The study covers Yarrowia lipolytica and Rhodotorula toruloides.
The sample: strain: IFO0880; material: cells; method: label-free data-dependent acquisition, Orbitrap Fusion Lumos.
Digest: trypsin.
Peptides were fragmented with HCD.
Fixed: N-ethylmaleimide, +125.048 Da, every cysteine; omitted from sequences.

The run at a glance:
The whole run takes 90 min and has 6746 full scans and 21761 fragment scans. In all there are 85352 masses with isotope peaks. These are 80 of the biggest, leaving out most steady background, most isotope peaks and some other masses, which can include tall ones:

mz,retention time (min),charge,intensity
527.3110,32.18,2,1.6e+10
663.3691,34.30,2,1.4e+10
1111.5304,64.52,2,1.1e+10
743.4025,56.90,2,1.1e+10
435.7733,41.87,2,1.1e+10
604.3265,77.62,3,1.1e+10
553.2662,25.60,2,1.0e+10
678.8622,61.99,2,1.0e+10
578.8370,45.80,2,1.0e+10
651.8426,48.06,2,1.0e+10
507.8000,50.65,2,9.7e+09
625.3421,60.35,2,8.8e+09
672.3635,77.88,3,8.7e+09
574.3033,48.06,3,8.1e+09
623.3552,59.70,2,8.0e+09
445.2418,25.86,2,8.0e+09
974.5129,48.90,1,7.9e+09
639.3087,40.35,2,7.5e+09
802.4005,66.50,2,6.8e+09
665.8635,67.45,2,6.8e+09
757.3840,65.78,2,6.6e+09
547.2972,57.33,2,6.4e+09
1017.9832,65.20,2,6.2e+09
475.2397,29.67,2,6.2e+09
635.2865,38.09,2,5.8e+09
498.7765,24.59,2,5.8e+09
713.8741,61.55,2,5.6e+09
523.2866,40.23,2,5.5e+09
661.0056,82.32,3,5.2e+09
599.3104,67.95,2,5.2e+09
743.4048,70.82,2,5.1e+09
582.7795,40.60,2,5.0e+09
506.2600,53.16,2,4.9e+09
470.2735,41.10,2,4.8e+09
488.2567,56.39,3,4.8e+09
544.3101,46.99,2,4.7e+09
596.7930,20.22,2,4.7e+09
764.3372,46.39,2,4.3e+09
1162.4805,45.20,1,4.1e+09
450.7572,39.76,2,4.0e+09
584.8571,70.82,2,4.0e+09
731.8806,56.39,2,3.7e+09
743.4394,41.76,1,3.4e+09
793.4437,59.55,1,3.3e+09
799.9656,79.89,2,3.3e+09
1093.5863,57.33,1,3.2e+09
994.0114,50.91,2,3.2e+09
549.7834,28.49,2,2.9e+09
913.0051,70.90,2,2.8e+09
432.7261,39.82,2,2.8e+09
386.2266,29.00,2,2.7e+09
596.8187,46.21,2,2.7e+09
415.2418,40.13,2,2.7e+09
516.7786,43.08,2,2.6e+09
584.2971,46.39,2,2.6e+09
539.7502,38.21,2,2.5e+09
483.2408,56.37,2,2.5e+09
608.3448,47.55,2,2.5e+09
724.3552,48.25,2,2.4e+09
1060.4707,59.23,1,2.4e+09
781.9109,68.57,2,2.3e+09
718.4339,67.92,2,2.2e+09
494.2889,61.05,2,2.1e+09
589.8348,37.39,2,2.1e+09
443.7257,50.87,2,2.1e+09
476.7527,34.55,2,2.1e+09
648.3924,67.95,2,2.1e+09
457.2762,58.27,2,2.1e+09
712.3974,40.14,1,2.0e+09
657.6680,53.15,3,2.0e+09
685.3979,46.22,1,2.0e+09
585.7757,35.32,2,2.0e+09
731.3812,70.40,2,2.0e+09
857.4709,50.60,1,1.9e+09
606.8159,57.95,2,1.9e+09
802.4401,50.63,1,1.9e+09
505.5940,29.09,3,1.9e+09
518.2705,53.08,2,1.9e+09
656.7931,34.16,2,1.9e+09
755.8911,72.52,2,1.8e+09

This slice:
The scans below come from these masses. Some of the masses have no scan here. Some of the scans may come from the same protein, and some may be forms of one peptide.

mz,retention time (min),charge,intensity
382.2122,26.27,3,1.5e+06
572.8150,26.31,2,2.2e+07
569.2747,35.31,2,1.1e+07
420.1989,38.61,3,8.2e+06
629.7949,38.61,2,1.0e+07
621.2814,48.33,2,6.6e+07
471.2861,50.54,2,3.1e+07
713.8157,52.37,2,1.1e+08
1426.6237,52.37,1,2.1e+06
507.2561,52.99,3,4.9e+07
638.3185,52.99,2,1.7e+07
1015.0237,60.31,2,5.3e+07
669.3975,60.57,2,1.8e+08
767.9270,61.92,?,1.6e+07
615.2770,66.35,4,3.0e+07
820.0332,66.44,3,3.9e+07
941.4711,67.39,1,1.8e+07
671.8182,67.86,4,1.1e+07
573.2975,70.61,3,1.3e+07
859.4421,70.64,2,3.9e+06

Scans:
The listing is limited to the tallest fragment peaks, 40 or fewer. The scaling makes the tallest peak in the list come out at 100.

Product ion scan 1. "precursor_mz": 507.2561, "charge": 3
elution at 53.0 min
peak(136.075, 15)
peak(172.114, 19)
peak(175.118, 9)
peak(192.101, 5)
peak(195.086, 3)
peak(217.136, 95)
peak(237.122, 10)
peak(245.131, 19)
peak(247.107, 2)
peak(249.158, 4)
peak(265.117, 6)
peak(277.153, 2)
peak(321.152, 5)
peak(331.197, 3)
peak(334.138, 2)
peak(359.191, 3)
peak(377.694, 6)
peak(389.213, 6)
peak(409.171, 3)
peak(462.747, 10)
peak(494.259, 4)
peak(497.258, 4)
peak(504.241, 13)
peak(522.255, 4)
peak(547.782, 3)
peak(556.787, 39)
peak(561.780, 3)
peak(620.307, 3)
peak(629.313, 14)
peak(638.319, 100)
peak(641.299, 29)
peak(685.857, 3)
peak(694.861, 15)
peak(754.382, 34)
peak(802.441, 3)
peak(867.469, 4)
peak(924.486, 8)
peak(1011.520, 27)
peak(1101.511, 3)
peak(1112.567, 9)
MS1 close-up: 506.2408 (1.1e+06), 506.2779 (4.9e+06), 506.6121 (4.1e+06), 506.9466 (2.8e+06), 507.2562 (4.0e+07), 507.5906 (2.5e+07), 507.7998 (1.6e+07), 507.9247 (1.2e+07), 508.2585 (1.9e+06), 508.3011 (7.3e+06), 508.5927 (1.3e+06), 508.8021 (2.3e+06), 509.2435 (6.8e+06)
Annotation:
638.319 y11^2
217.136 a2
556.787 y10^2
754.382 y6
641.299 y5
1011.520 y9
245.131 b2
694.861 y12^2
136.075 immonium Y
629.313 y11-H2O^2
504.241 y4
237.122 internal-YT-CO
462.747 y8^2
175.118 y1
1112.567 y10
924.486 y8
389.213 y3
377.694 y6^2
265.117 internal-YT
321.152 y5^2
867.469 y7
497.258 y9-H2O^2
249.158 internal-IY-CO
547.782 y10-H2O^2
359.191 internal-TSGI
685.857 y12-H2O^2
409.171 internal-YTSG
277.153 internal-IY
247.107 internal-YT-H2O
Ranked matches:
1) MIYTSGIIHDVDR (high)

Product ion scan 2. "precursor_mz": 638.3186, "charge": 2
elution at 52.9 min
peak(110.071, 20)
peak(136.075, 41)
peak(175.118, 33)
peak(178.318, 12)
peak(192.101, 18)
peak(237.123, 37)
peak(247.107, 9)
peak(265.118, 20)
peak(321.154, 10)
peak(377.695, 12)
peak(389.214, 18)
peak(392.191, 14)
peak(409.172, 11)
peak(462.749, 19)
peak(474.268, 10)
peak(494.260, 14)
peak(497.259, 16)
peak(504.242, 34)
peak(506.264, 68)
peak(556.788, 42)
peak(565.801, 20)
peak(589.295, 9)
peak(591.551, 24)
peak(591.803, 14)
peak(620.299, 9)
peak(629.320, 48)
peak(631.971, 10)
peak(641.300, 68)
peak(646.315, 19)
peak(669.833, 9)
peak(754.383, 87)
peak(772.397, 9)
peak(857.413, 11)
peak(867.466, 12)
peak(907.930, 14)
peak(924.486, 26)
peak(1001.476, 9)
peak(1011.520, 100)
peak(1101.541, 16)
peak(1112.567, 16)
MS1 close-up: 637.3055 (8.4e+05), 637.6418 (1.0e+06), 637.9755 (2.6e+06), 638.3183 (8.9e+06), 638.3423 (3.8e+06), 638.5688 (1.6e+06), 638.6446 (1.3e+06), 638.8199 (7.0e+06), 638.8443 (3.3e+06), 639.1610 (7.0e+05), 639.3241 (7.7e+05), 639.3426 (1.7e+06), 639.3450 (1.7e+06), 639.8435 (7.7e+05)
Compared with scan 1, this peptide measures about 244.12 Da lighter. The two peak together, so the shorter may have broken off the longer in the ion source. Shared peaks include that scan's y6, y6^2, y7, y8, y8^2, y9, y10 and y10^2.
Annotation:
1011.520 y9
754.383 y6
506.264 y9^2
641.300 y5
629.320 p-H2O^2
556.788 y10^2
136.075 immonium Y
237.123 a2
504.242 y4
175.118 y1
924.486 y8
265.118 b2
110.071 immonium H
462.749 y8^2
389.214 y3
1112.567 y10
497.259 y9-H2O^2
377.695 y6^2
867.466 y7
409.172 b4
321.154 y5^2
247.107 b2-H2O
772.397 b7
Ranked matches:
1) YTSGIIHDVDR (high)

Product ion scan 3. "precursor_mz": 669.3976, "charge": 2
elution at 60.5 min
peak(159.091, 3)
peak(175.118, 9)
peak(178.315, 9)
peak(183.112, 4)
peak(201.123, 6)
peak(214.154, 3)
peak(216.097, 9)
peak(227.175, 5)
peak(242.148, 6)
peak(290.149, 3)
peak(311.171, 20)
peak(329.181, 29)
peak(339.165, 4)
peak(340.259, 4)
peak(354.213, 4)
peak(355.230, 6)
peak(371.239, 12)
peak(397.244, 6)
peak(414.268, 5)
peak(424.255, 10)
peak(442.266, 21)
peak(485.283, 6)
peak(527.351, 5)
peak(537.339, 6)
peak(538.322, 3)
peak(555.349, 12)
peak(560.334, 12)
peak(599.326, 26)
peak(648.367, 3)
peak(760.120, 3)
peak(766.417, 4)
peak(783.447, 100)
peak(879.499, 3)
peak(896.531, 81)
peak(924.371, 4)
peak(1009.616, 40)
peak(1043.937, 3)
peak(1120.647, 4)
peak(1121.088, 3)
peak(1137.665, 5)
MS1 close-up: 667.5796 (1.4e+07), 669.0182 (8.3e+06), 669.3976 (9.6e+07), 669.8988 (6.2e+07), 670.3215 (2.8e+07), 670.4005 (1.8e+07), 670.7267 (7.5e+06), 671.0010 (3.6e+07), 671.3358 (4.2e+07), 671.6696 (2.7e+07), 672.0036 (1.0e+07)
Annotation:
783.447 y7
896.531 y8
1009.616 y9
329.181 b3
599.326 y5
442.266 b4
311.171 b3-H2O
555.349 b5
371.239 y3
424.255 b4-H2O
175.118 y1
216.097 internal-SQ
537.339 b5-H2O
201.123 b2
485.283 y4
242.148 internal-QL
414.268 a4
1137.665 y10
227.175 internal-LL
527.351 a5
766.417 y7-NH3
340.259 internal-LLL
183.112 b2-H2O
354.213 y3-NH3
1120.647 y10-NH3
214.154 internal-QL-CO
879.499 y8-NH3
538.322 b5-NH3
Ranked matches:
1) LSQLLLANNPVR (high)

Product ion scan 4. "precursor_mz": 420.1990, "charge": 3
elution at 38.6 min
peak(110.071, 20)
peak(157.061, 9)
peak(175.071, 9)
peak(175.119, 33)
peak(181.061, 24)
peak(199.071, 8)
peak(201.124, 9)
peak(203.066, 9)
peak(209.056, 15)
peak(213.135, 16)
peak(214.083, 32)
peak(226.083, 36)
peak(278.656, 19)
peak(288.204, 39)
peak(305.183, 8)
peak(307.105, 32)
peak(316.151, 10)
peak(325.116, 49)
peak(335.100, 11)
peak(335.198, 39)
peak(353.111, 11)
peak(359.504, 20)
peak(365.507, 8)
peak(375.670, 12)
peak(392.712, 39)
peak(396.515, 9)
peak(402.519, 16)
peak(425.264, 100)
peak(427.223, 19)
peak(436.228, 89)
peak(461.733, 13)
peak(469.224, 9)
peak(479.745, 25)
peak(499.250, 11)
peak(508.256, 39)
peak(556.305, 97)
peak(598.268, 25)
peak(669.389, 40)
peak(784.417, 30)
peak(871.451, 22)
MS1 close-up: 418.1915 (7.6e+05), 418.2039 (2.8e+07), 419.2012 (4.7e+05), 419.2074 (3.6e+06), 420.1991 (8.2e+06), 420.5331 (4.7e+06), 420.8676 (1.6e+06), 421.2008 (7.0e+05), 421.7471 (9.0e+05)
Annotation:
425.264 y3
556.305 y4
436.228 y7^2
669.389 y5
508.256 y9^2
288.204 y2
392.712 y6^2
335.198 y5^2
226.083 b2-H2O
175.119 y1
784.417 y6
479.745 y8^2
871.451 y7
110.071 immonium H
278.656 y4^2
427.223 y7-H2O^2
213.135 y3^2
499.250 y9-H2O^2
316.151 internal-SDL
203.066 internal-SD
157.061 internal-SS-H2O
175.071 internal-SS
Ranked matches:
1) ENGSSDLMHLR (high)

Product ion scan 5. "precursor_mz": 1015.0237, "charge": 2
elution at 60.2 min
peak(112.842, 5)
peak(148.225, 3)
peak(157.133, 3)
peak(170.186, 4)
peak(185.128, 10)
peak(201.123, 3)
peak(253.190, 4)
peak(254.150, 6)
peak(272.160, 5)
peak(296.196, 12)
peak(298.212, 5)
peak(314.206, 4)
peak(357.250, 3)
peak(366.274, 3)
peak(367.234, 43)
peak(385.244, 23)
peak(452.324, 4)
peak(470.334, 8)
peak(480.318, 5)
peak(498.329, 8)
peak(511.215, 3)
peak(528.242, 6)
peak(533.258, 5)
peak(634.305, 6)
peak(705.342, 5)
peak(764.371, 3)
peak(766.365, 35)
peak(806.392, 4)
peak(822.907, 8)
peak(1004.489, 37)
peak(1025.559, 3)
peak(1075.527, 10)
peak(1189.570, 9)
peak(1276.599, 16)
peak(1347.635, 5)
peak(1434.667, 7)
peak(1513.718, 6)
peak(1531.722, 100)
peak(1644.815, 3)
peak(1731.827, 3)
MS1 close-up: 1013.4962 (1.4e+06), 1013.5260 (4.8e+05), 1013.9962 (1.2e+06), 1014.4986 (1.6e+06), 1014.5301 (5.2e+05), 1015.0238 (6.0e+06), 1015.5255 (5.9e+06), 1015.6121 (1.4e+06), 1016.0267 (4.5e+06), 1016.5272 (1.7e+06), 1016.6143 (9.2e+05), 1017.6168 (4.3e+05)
Annotation:
1531.722 y16
367.234 b4-H2O
1004.489 y10
766.365 y16^2
385.244 b4
1276.599 y13
296.196 internal-LSL-H2O
185.128 b2
1075.527 y11
1189.570 y12
822.907 y17^2
470.334 a5
498.329 b5
1434.667 y15
634.305 y6
254.150 internal-ALS-H2O
528.242 internal-PSASNA
1513.718 y16-H2O
1347.635 y14
480.318 b5-H2O
298.212 b3
272.160 internal-ALS
705.342 y7
533.258 y5
314.206 internal-LSL
806.392 y8
1644.815 y17
157.133 a2
357.250 a4
1731.827 y18
201.123 internal-LS
1025.559 b11
Ranked matches:
1) IALSLPSASNAPTTATGEAEK (high)

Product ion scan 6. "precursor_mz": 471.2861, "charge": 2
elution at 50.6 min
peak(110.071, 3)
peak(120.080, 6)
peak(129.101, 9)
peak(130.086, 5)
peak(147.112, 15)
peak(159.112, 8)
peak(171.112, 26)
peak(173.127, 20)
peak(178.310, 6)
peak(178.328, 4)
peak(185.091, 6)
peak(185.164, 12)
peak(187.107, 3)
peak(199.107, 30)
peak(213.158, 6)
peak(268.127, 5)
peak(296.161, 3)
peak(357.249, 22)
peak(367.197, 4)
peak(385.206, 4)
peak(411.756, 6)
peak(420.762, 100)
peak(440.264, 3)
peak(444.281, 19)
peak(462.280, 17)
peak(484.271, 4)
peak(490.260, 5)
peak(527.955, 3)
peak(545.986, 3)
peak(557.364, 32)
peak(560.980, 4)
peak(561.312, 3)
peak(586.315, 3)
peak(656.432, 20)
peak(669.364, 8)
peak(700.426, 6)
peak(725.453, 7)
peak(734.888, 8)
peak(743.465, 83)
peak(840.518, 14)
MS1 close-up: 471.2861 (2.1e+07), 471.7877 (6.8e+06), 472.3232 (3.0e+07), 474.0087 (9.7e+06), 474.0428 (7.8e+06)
Annotation:
420.762 y8^2
743.465 y7
557.364 y5
199.107 b2
171.112 a2
357.249 y3
656.432 y6
444.281 y4
462.280 p-H2O^2
147.112 y1
840.518 y8
185.164 internal-VL-CO
129.101 y1-H2O
159.112 internal-SV-CO
725.453 y7-H2O
411.756 y8-H2O^2
213.158 internal-VL
185.091 internal-PS
268.127 b3-H2O
130.086 y1-NH3
367.197 b4-H2O
385.206 b4
187.107 internal-SV
Ranked matches:
1) TPSVLSPLK (high)

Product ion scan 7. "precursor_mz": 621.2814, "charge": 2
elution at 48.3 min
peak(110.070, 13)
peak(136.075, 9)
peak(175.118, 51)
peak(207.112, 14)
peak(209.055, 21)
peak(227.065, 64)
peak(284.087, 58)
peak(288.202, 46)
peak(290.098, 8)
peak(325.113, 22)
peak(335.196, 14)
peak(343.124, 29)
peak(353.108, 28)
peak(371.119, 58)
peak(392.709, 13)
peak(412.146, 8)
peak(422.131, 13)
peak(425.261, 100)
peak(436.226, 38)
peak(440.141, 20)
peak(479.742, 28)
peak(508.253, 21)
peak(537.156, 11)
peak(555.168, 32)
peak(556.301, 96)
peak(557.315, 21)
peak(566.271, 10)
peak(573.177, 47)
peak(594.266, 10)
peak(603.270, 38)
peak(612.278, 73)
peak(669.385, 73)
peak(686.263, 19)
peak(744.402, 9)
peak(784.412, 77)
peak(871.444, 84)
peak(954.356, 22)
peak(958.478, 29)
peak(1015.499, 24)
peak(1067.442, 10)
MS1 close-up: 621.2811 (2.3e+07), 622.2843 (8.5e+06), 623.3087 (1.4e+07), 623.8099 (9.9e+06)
Against scan 4, the neutral mass is about 17.03 Da lighter. The peaks in common include that scan's y5, y5^2, y6, y6^2, y7, y7^2, y8^2 and y9^2.
Annotation:
425.261 y3
556.301 y4
871.444 y7
784.412 y6
669.385 y5
612.278 p-H2O^2
227.065 b2
371.119 b4
284.087 b3
175.118 y1
573.177 b6
288.202 y2
436.226 y7^2
555.168 b6-H2O
958.478 y8
343.124 a4
479.742 y8^2
353.108 b4-H2O
1015.499 y9
954.356 b9
209.055 b2-H2O
508.253 y9^2
440.141 b5-H2O
686.263 b7
335.196 y5^2
392.709 y6^2
110.070 immonium H
1067.442 b10
290.098 internal-SSD
Ranked matches:
1) EN[Ammonia-loss]GSSDLMHLR (medium)

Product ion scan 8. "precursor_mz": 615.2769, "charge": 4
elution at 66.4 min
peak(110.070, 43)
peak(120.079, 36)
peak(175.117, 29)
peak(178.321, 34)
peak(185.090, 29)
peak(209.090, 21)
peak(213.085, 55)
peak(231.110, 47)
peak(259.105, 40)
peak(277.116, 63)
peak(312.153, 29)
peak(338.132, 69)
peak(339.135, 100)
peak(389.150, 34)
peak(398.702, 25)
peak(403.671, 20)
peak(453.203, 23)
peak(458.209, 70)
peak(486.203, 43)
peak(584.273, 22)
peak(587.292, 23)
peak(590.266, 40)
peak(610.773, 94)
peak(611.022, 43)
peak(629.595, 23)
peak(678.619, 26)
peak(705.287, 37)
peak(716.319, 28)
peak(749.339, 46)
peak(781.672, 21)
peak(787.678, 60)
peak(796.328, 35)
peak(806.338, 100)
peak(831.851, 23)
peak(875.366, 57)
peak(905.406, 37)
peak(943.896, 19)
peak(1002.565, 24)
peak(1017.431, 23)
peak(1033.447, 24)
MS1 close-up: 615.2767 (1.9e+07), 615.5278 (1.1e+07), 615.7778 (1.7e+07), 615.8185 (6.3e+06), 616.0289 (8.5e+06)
Annotation:
806.338 y6
610.773 p-H2O^4
787.678 y20^3
875.366 y15^2
213.085 b2
749.339 y19^3
110.070 immonium H
611.022 p-NH3^4
590.266 y4
705.287 y5
905.406 y7
120.079 immonium F
796.328 y13^2
312.153 b3
185.090 a2
175.117 y1
716.319 y18^3
678.619 y17^3
398.702 b7^2
1033.447 y8
831.851 y14^2
453.203 y3
629.595 y16^3
1017.431 y17^2
584.273 b11^2
403.671 y6^2
943.896 y16^2
Ranked matches:
1) PDVIFHSAGQDEEQVTDHYDR (medium)
2) PDVLFHSAGQDEEQVTDHYDR (very low)

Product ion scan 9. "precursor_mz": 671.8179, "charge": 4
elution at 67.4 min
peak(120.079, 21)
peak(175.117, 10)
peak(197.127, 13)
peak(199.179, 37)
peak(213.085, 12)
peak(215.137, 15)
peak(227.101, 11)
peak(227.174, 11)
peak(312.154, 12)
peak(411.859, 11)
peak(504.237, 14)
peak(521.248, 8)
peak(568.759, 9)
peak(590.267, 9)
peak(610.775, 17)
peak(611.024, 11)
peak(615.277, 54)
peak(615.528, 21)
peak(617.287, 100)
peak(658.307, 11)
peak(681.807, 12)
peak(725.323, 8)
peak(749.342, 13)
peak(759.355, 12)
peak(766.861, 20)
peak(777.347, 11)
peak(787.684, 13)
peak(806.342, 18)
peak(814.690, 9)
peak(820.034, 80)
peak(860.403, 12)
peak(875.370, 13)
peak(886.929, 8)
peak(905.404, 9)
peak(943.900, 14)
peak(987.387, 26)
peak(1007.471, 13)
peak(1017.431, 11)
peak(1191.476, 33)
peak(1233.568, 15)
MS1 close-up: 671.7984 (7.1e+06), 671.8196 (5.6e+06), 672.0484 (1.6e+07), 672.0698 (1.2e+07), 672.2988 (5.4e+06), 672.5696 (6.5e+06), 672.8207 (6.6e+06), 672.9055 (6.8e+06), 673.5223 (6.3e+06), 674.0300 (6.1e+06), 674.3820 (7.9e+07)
Annotation:
820.034 y21^3
615.277 y21^4
199.179 a2
615.528 y21^4 isotope
120.079 immonium F
806.342 y6
943.900 y16^2
875.370 y15^2
749.342 y19^3
787.684 y20^3
312.154 internal-PDV
1017.431 y17^2
227.174 b2
175.117 y1
590.267 y4
905.404 y7
Ranked matches:
1) LIPDVIFHSAGQDEEQVTDHYDR (low)
2) LIPDVLFHSAGQDEEQVTDHYDR (very low)
Likely co-fragmented peptide: EIESHFM[Oxidation]DFGLEPEFTTHNTMR (4+), giving y4 521.248, y5 658.307, y6 759.355, y7 860.403, y8 1007.471, y10 1233.568

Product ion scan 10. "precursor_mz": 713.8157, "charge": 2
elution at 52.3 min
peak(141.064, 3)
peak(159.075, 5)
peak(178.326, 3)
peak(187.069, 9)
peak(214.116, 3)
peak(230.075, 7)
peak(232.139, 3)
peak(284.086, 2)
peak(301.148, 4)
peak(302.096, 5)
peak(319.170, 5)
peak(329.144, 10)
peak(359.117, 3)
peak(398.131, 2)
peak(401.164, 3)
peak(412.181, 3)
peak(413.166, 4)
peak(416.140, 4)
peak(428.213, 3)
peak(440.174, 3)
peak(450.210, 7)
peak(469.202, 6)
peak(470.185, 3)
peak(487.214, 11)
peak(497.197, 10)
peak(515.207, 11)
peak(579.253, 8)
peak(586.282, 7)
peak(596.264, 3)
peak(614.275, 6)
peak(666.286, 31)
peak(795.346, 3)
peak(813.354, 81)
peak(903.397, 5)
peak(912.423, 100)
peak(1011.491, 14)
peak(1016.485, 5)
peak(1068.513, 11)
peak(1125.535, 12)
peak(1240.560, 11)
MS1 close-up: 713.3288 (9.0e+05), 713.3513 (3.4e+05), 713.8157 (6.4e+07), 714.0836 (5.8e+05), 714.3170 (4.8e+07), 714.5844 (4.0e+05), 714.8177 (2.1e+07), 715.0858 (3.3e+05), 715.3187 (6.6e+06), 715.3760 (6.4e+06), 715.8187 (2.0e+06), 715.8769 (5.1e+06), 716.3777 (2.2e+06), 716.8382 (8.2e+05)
Annotation:
912.423 y8
813.354 y7
666.286 y6
1011.491 y9
1125.535 y11
1068.513 y10
515.207 b6
487.214 a6
1240.560 y12
497.197 b6-H2O
329.144 internal-DGGV
187.069 b2
579.253 y5
450.210 y4
586.282 a7
230.075 internal-DGG
614.275 b7
159.075 a2
319.170 y3
302.096 b3
416.140 b5
596.264 b7-H2O
359.117 b4
232.139 y2
795.346 y7-H2O
214.116 internal-GGV
398.131 b5-H2O
284.086 b3-H2O
Ranked matches:
1) GEDGGVVFSEMSGR (high)

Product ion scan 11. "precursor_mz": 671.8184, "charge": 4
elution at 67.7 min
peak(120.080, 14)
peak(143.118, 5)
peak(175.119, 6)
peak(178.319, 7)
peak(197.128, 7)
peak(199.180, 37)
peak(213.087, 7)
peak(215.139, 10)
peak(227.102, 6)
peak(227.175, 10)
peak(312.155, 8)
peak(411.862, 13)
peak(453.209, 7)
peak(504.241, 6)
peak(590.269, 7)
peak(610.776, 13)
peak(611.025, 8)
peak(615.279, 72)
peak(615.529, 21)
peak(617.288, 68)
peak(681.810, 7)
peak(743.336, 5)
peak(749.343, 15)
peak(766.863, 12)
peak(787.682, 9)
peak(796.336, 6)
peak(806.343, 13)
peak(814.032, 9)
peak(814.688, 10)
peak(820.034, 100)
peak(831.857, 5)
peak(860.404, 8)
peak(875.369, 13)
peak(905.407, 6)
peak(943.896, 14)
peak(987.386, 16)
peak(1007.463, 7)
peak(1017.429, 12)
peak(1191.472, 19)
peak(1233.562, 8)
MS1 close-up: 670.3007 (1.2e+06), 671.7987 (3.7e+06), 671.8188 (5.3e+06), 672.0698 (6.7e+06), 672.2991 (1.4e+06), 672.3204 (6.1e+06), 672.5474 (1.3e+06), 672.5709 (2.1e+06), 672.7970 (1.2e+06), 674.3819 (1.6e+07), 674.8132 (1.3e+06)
Annotation:
820.034 y21^3
615.279 y21^4
199.180 a2
615.529 y21^4 isotope
749.343 y19^3
120.080 immonium F
943.896 y16^2
806.343 y6
875.369 y15^2
1017.429 y17^2
227.175 b2
787.682 y20^3
312.155 internal-PDV
213.087 internal-PD
590.269 y4
453.209 y3
175.119 y1
905.407 y7
796.336 y13^2
831.857 y14^2
Ranked matches:
1) LIPDVIFHSAGQDEEQVTDHYDR (low)
2) LIPDVLFHSAGQDEEQVTDHYDR (very low)

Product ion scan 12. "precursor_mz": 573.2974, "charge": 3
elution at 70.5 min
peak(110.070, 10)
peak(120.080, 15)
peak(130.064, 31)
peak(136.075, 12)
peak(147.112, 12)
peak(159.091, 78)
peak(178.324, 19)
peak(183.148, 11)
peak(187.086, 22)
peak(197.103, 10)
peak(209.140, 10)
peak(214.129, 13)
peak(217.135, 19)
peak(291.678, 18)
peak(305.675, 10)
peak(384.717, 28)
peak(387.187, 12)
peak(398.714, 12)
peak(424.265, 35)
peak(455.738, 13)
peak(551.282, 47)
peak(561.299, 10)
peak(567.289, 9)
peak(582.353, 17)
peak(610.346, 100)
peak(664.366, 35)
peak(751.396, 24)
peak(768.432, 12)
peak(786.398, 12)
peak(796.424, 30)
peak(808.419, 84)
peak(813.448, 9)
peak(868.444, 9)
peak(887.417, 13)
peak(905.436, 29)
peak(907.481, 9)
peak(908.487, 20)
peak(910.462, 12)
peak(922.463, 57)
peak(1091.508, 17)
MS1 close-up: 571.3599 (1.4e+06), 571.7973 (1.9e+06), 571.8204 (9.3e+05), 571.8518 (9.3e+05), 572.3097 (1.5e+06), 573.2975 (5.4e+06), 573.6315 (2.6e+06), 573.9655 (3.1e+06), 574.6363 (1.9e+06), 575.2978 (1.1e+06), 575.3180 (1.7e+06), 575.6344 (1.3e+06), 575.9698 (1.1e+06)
Annotation:
610.346 b5
808.419 y7
159.091 immonium W
922.463 y8
551.282 y4
664.366 y5
424.265 b4
796.424 b6
905.436 y8-NH3
751.396 y6
1091.508 y9-NH3
582.353 a5
120.080 immonium F
455.738 b7^2
214.129 b2
147.112 y1
910.462 b7
398.714 b6^2
387.187 y3-NH3
768.432 a6
786.398 b13^2
197.103 b2-NH3
305.675 b5^2
567.289 p-H2O^3
Ranked matches:
1) GRPLWWNGSLFQEK (high)

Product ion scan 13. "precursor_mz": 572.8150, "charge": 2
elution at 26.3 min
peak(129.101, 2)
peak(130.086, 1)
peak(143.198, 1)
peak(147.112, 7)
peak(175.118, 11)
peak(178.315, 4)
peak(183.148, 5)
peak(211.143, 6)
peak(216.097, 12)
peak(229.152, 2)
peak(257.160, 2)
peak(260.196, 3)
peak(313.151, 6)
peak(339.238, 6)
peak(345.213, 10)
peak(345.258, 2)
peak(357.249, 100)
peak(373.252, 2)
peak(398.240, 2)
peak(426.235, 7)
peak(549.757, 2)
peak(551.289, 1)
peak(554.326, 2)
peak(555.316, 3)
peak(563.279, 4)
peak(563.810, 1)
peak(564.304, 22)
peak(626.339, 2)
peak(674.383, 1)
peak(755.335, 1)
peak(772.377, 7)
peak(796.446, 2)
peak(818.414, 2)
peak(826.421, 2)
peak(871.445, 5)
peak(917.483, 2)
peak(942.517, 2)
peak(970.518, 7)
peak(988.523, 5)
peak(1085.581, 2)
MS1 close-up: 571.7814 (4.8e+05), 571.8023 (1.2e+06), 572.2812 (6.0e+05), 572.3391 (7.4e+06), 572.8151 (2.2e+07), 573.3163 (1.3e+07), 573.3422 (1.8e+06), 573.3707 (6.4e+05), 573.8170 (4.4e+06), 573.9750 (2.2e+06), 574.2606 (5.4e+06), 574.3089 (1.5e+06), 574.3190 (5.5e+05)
Annotation:
564.304 p-NH3^2
175.118 y1
970.518 b9
772.377 b7
988.523 y9
871.445 b8
257.160 y2-NH3
373.252 y3
917.483 y8
942.517 a9
818.414 y7
563.810 p-H2O^2
Ranked matches:
1) RAVGQMEVVR (fairly high)

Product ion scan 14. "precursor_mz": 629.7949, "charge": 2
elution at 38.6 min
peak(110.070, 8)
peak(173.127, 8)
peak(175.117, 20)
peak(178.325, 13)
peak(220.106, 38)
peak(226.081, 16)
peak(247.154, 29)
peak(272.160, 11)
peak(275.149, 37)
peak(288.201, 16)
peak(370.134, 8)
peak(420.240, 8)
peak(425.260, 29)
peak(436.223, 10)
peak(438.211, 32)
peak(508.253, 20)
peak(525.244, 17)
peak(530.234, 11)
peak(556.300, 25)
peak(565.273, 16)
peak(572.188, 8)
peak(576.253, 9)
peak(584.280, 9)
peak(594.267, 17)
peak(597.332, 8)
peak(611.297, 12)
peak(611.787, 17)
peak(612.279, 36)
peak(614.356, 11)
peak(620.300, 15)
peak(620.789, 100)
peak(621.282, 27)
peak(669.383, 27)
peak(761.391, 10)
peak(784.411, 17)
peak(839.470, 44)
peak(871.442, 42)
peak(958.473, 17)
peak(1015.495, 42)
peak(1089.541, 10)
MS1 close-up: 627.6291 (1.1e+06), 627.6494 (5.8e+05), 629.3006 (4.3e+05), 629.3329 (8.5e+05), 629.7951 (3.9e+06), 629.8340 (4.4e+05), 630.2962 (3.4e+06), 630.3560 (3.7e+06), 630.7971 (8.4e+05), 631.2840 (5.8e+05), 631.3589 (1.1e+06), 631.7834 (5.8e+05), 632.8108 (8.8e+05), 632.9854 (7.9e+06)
Same neutral mass as scan 4, in a different charge state and at about the same time. The peaks in common include that scan's y2, y3, y4, y5, y6, y7, y7^2 and y9^2.
Annotation:
620.789 p-H2O^2
871.442 y7
1015.495 y9
425.260 y3
669.383 y5
621.282 p-NH3^2
556.300 y4
175.117 y1
508.253 y9^2
784.411 y6
958.473 y8
226.081 b2-H2O
288.201 y2
565.273 y10^2
436.223 y7^2
572.188 b6-H2O
110.070 immonium H
370.134 b4-H2O
Ranked matches:
1) ENGSSDLMHLR (high)

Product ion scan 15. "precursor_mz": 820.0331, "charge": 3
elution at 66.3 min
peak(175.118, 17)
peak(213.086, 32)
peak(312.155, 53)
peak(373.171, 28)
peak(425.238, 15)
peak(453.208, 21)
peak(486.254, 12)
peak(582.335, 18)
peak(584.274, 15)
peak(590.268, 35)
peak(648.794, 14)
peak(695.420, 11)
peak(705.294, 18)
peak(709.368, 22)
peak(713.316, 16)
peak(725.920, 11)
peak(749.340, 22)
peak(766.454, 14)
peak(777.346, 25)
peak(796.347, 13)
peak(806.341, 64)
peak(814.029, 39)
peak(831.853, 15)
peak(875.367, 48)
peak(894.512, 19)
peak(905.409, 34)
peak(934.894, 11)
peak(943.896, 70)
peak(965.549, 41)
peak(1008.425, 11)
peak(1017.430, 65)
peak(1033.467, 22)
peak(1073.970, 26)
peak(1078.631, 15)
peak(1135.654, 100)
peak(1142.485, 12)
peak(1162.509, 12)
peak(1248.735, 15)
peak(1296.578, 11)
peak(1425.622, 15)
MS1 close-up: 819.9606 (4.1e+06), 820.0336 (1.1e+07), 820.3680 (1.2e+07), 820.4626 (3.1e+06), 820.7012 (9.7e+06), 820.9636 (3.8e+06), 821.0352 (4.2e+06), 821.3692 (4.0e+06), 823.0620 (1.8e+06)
Annotation:
943.896 y16^2
1017.430 y17^2
806.341 y6
312.155 b3
875.367 y15^2
814.029 p-H2O^3
590.268 y4
905.409 y7
213.086 b2
1073.970 y18^2
777.346 b14^2
1033.467 y8
749.340 y19^3
709.368 b6
453.208 y3
705.294 y5
175.118 y1
713.316 b13^2
1425.622 b13
584.274 b11^2
831.853 y14^2
425.238 b4
648.794 b12^2
1162.509 y9
1142.485 b20^2
1008.425 y17-H2O^2
934.894 y16-H2O^2
1296.578 b12
Ranked matches:
1) PDVIFHSAGQDEEQVTDHYDR (medium)
2) PDVLFHSAGQDEEQVTDHYDR (very low)

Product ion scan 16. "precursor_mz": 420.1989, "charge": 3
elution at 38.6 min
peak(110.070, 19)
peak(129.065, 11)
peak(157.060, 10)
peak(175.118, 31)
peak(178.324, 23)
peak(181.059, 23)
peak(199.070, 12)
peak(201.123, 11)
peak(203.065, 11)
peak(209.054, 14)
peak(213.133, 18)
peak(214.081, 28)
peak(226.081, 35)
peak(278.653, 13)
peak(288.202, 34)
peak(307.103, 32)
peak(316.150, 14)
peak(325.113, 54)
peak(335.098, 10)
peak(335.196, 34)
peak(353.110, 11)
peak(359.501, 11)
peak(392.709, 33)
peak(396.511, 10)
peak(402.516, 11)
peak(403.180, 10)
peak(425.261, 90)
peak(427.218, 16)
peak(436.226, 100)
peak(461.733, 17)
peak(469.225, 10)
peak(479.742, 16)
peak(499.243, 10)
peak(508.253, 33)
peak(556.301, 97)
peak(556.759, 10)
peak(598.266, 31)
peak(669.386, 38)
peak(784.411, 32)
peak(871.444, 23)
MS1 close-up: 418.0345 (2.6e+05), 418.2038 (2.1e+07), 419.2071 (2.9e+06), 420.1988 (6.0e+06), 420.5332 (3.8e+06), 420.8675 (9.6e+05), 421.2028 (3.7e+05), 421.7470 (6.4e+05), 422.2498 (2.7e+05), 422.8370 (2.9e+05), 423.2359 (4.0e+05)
Same precursor as scan 4 and at about the same time. The peaks in common include that scan's y5, y5^2, y6, y6^2, y7, y7^2, y8^2 and y9^2.
Annotation:
436.226 y7^2
556.301 y4
425.261 y3
669.386 y5
226.081 b2-H2O
335.196 y5^2
288.202 y2
392.709 y6^2
508.253 y9^2
784.411 y6
175.118 y1
871.444 y7
110.070 immonium H
213.133 y3^2
479.742 y8^2
427.218 y7-H2O^2
316.150 internal-SDL
278.653 y4^2
203.065 internal-SD
499.243 y9-H2O^2
556.759 y10-NH3^2
403.180 internal-SSDL
Ranked matches:
1) ENGSSDLMHLR (high)

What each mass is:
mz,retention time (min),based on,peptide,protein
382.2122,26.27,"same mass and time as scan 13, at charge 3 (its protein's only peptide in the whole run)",RAVGQMEVVR,Nuclear pore complex protein Nup85 (A0A2T0ACV7) (rests on one peptide)
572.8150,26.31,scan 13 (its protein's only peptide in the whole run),RAVGQMEVVR,Nuclear pore complex protein Nup85 (A0A2T0ACV7) (rests on one peptide)
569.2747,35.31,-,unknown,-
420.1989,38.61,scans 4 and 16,ENGSSDLMHLR,BY PROTMAP: gi|472587165|gb|EMS24664.1| zinc metalloprotease [Rhodosporidium toruloides NP11] gi|647394648|emb|CDR35881.1| RHTO0S01e09296g1_1 [Rhodosporidium toruloides] (A0A0K3CA83)
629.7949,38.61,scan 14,ENGSSDLMHLR,BY PROTMAP: gi|472587165|gb|EMS24664.1| zinc metalloprotease [Rhodosporidium toruloides NP11] gi|647394648|emb|CDR35881.1| RHTO0S01e09296g1_1 [Rhodosporidium toruloides] (A0A0K3CA83)
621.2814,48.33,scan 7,EN[Ammonia-loss]GSSDLMHLR (uncertain),"BY PROTMAP: gi|472587165|gb|EMS24664.1| zinc metalloprotease [Rhodosporidium toruloides NP11] gi|647394648|emb|CDR35881.1| RHTO0S01e09296g1_1 [Rhodosporidium toruloides] (A0A0K3CA83), if the peptide is right"
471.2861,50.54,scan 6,TPSVLSPLK,U2 small nuclear ribonucleoprotein A' (A0A061AHP5)
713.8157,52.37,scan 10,GEDGGVVFSEMSGR,BY PROTMAP: gi|472587165|gb|EMS24664.1| zinc metalloprotease [Rhodosporidium toruloides NP11] gi|647394648|emb|CDR35881.1| RHTO0S01e09296g1_1 [Rhodosporidium toruloides] (A0A0K3CA83)
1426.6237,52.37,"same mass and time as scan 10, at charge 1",GEDGGVVFSEMSGR,BY PROTMAP: gi|472587165|gb|EMS24664.1| zinc metalloprotease [Rhodosporidium toruloides NP11] gi|647394648|emb|CDR35881.1| RHTO0S01e09296g1_1 [Rhodosporidium toruloides] (A0A0K3CA83)
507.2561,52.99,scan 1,MIYTSGIIHDVDR,sphingolipid C(9)-methyltransferase (A0A0K3CNN6)
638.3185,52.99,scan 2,YTSGIIHDVDR,sphingolipid C(9)-methyltransferase (A0A0K3CNN6)
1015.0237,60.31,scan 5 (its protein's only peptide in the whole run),IALSLPSASNAPTTATGEAEK,BY PROTMAP: gi|472586791|gb|EMS24310.1| RNA polymerase II transcription factor b subunit 1 [Rhodosporidium toruloides NP11] (A0A0K3CB93) (rests on one peptide)
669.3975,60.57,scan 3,LSQLLLANNPVR,U2 small nuclear ribonucleoprotein A' (A0A061AHP5)
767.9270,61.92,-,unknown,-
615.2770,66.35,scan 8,PDVIFHSAGQDEEQVTDHYDR (I or L uncertain),sphingolipid C(9)-methyltransferase (A0A0K3CNN6)
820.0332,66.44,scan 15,PDVIFHSAGQDEEQVTDHYDR (I or L uncertain),sphingolipid C(9)-methyltransferase (A0A0K3CNN6)
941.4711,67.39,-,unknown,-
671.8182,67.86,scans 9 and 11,LIPDVIFHSAGQDEEQVTDHYDR (I or L uncertain),sphingolipid C(9)-methyltransferase (A0A0K3CNN6)
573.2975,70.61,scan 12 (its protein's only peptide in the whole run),GRPLWWNGSLFQEK,"Alpha-mannosyltransferase, glycosyltransferase family 71 protein (A0A511K6W8) (rests on one peptide)"
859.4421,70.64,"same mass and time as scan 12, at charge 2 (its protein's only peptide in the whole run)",GRPLWWNGSLFQEK,"Alpha-mannosyltransferase, glycosyltransferase family 71 protein (A0A511K6W8) (rests on one peptide)"

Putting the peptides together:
- Scans 1, 2, 8, 9, 11 and 15: 4 peptides of sphingolipid C(9)-methyltransferase (FGENESH: predicted gene_12.116, A0A0K3CNN6). These scans cover residues 167-189 and 202-214 of its 484 residues.
- Scans 3 and 6: 2 peptides of U2 small nuclear ribonucleoprotein A' (RHTO0S_02e10616g, A0A061AHP5). These scans cover residues 12-20 and 66-77 of its 275 residues.
- Scans 4, 10, 14 and 16: 2 peptides of BY PROTMAP: gi|472587165|gb|EMS24664.1| zinc metalloprotease [Rhodosporidium toruloides NP11] gi|647394648|emb|CDR35881.1| RHTO0S01e09296g1_1 [Rhodosporidium toruloides] (FGENESH: predicted gene_2.470, A0A0K3CA83). These scans cover residues 166-190 of its 1066 residues. Scan 7 may belong here too.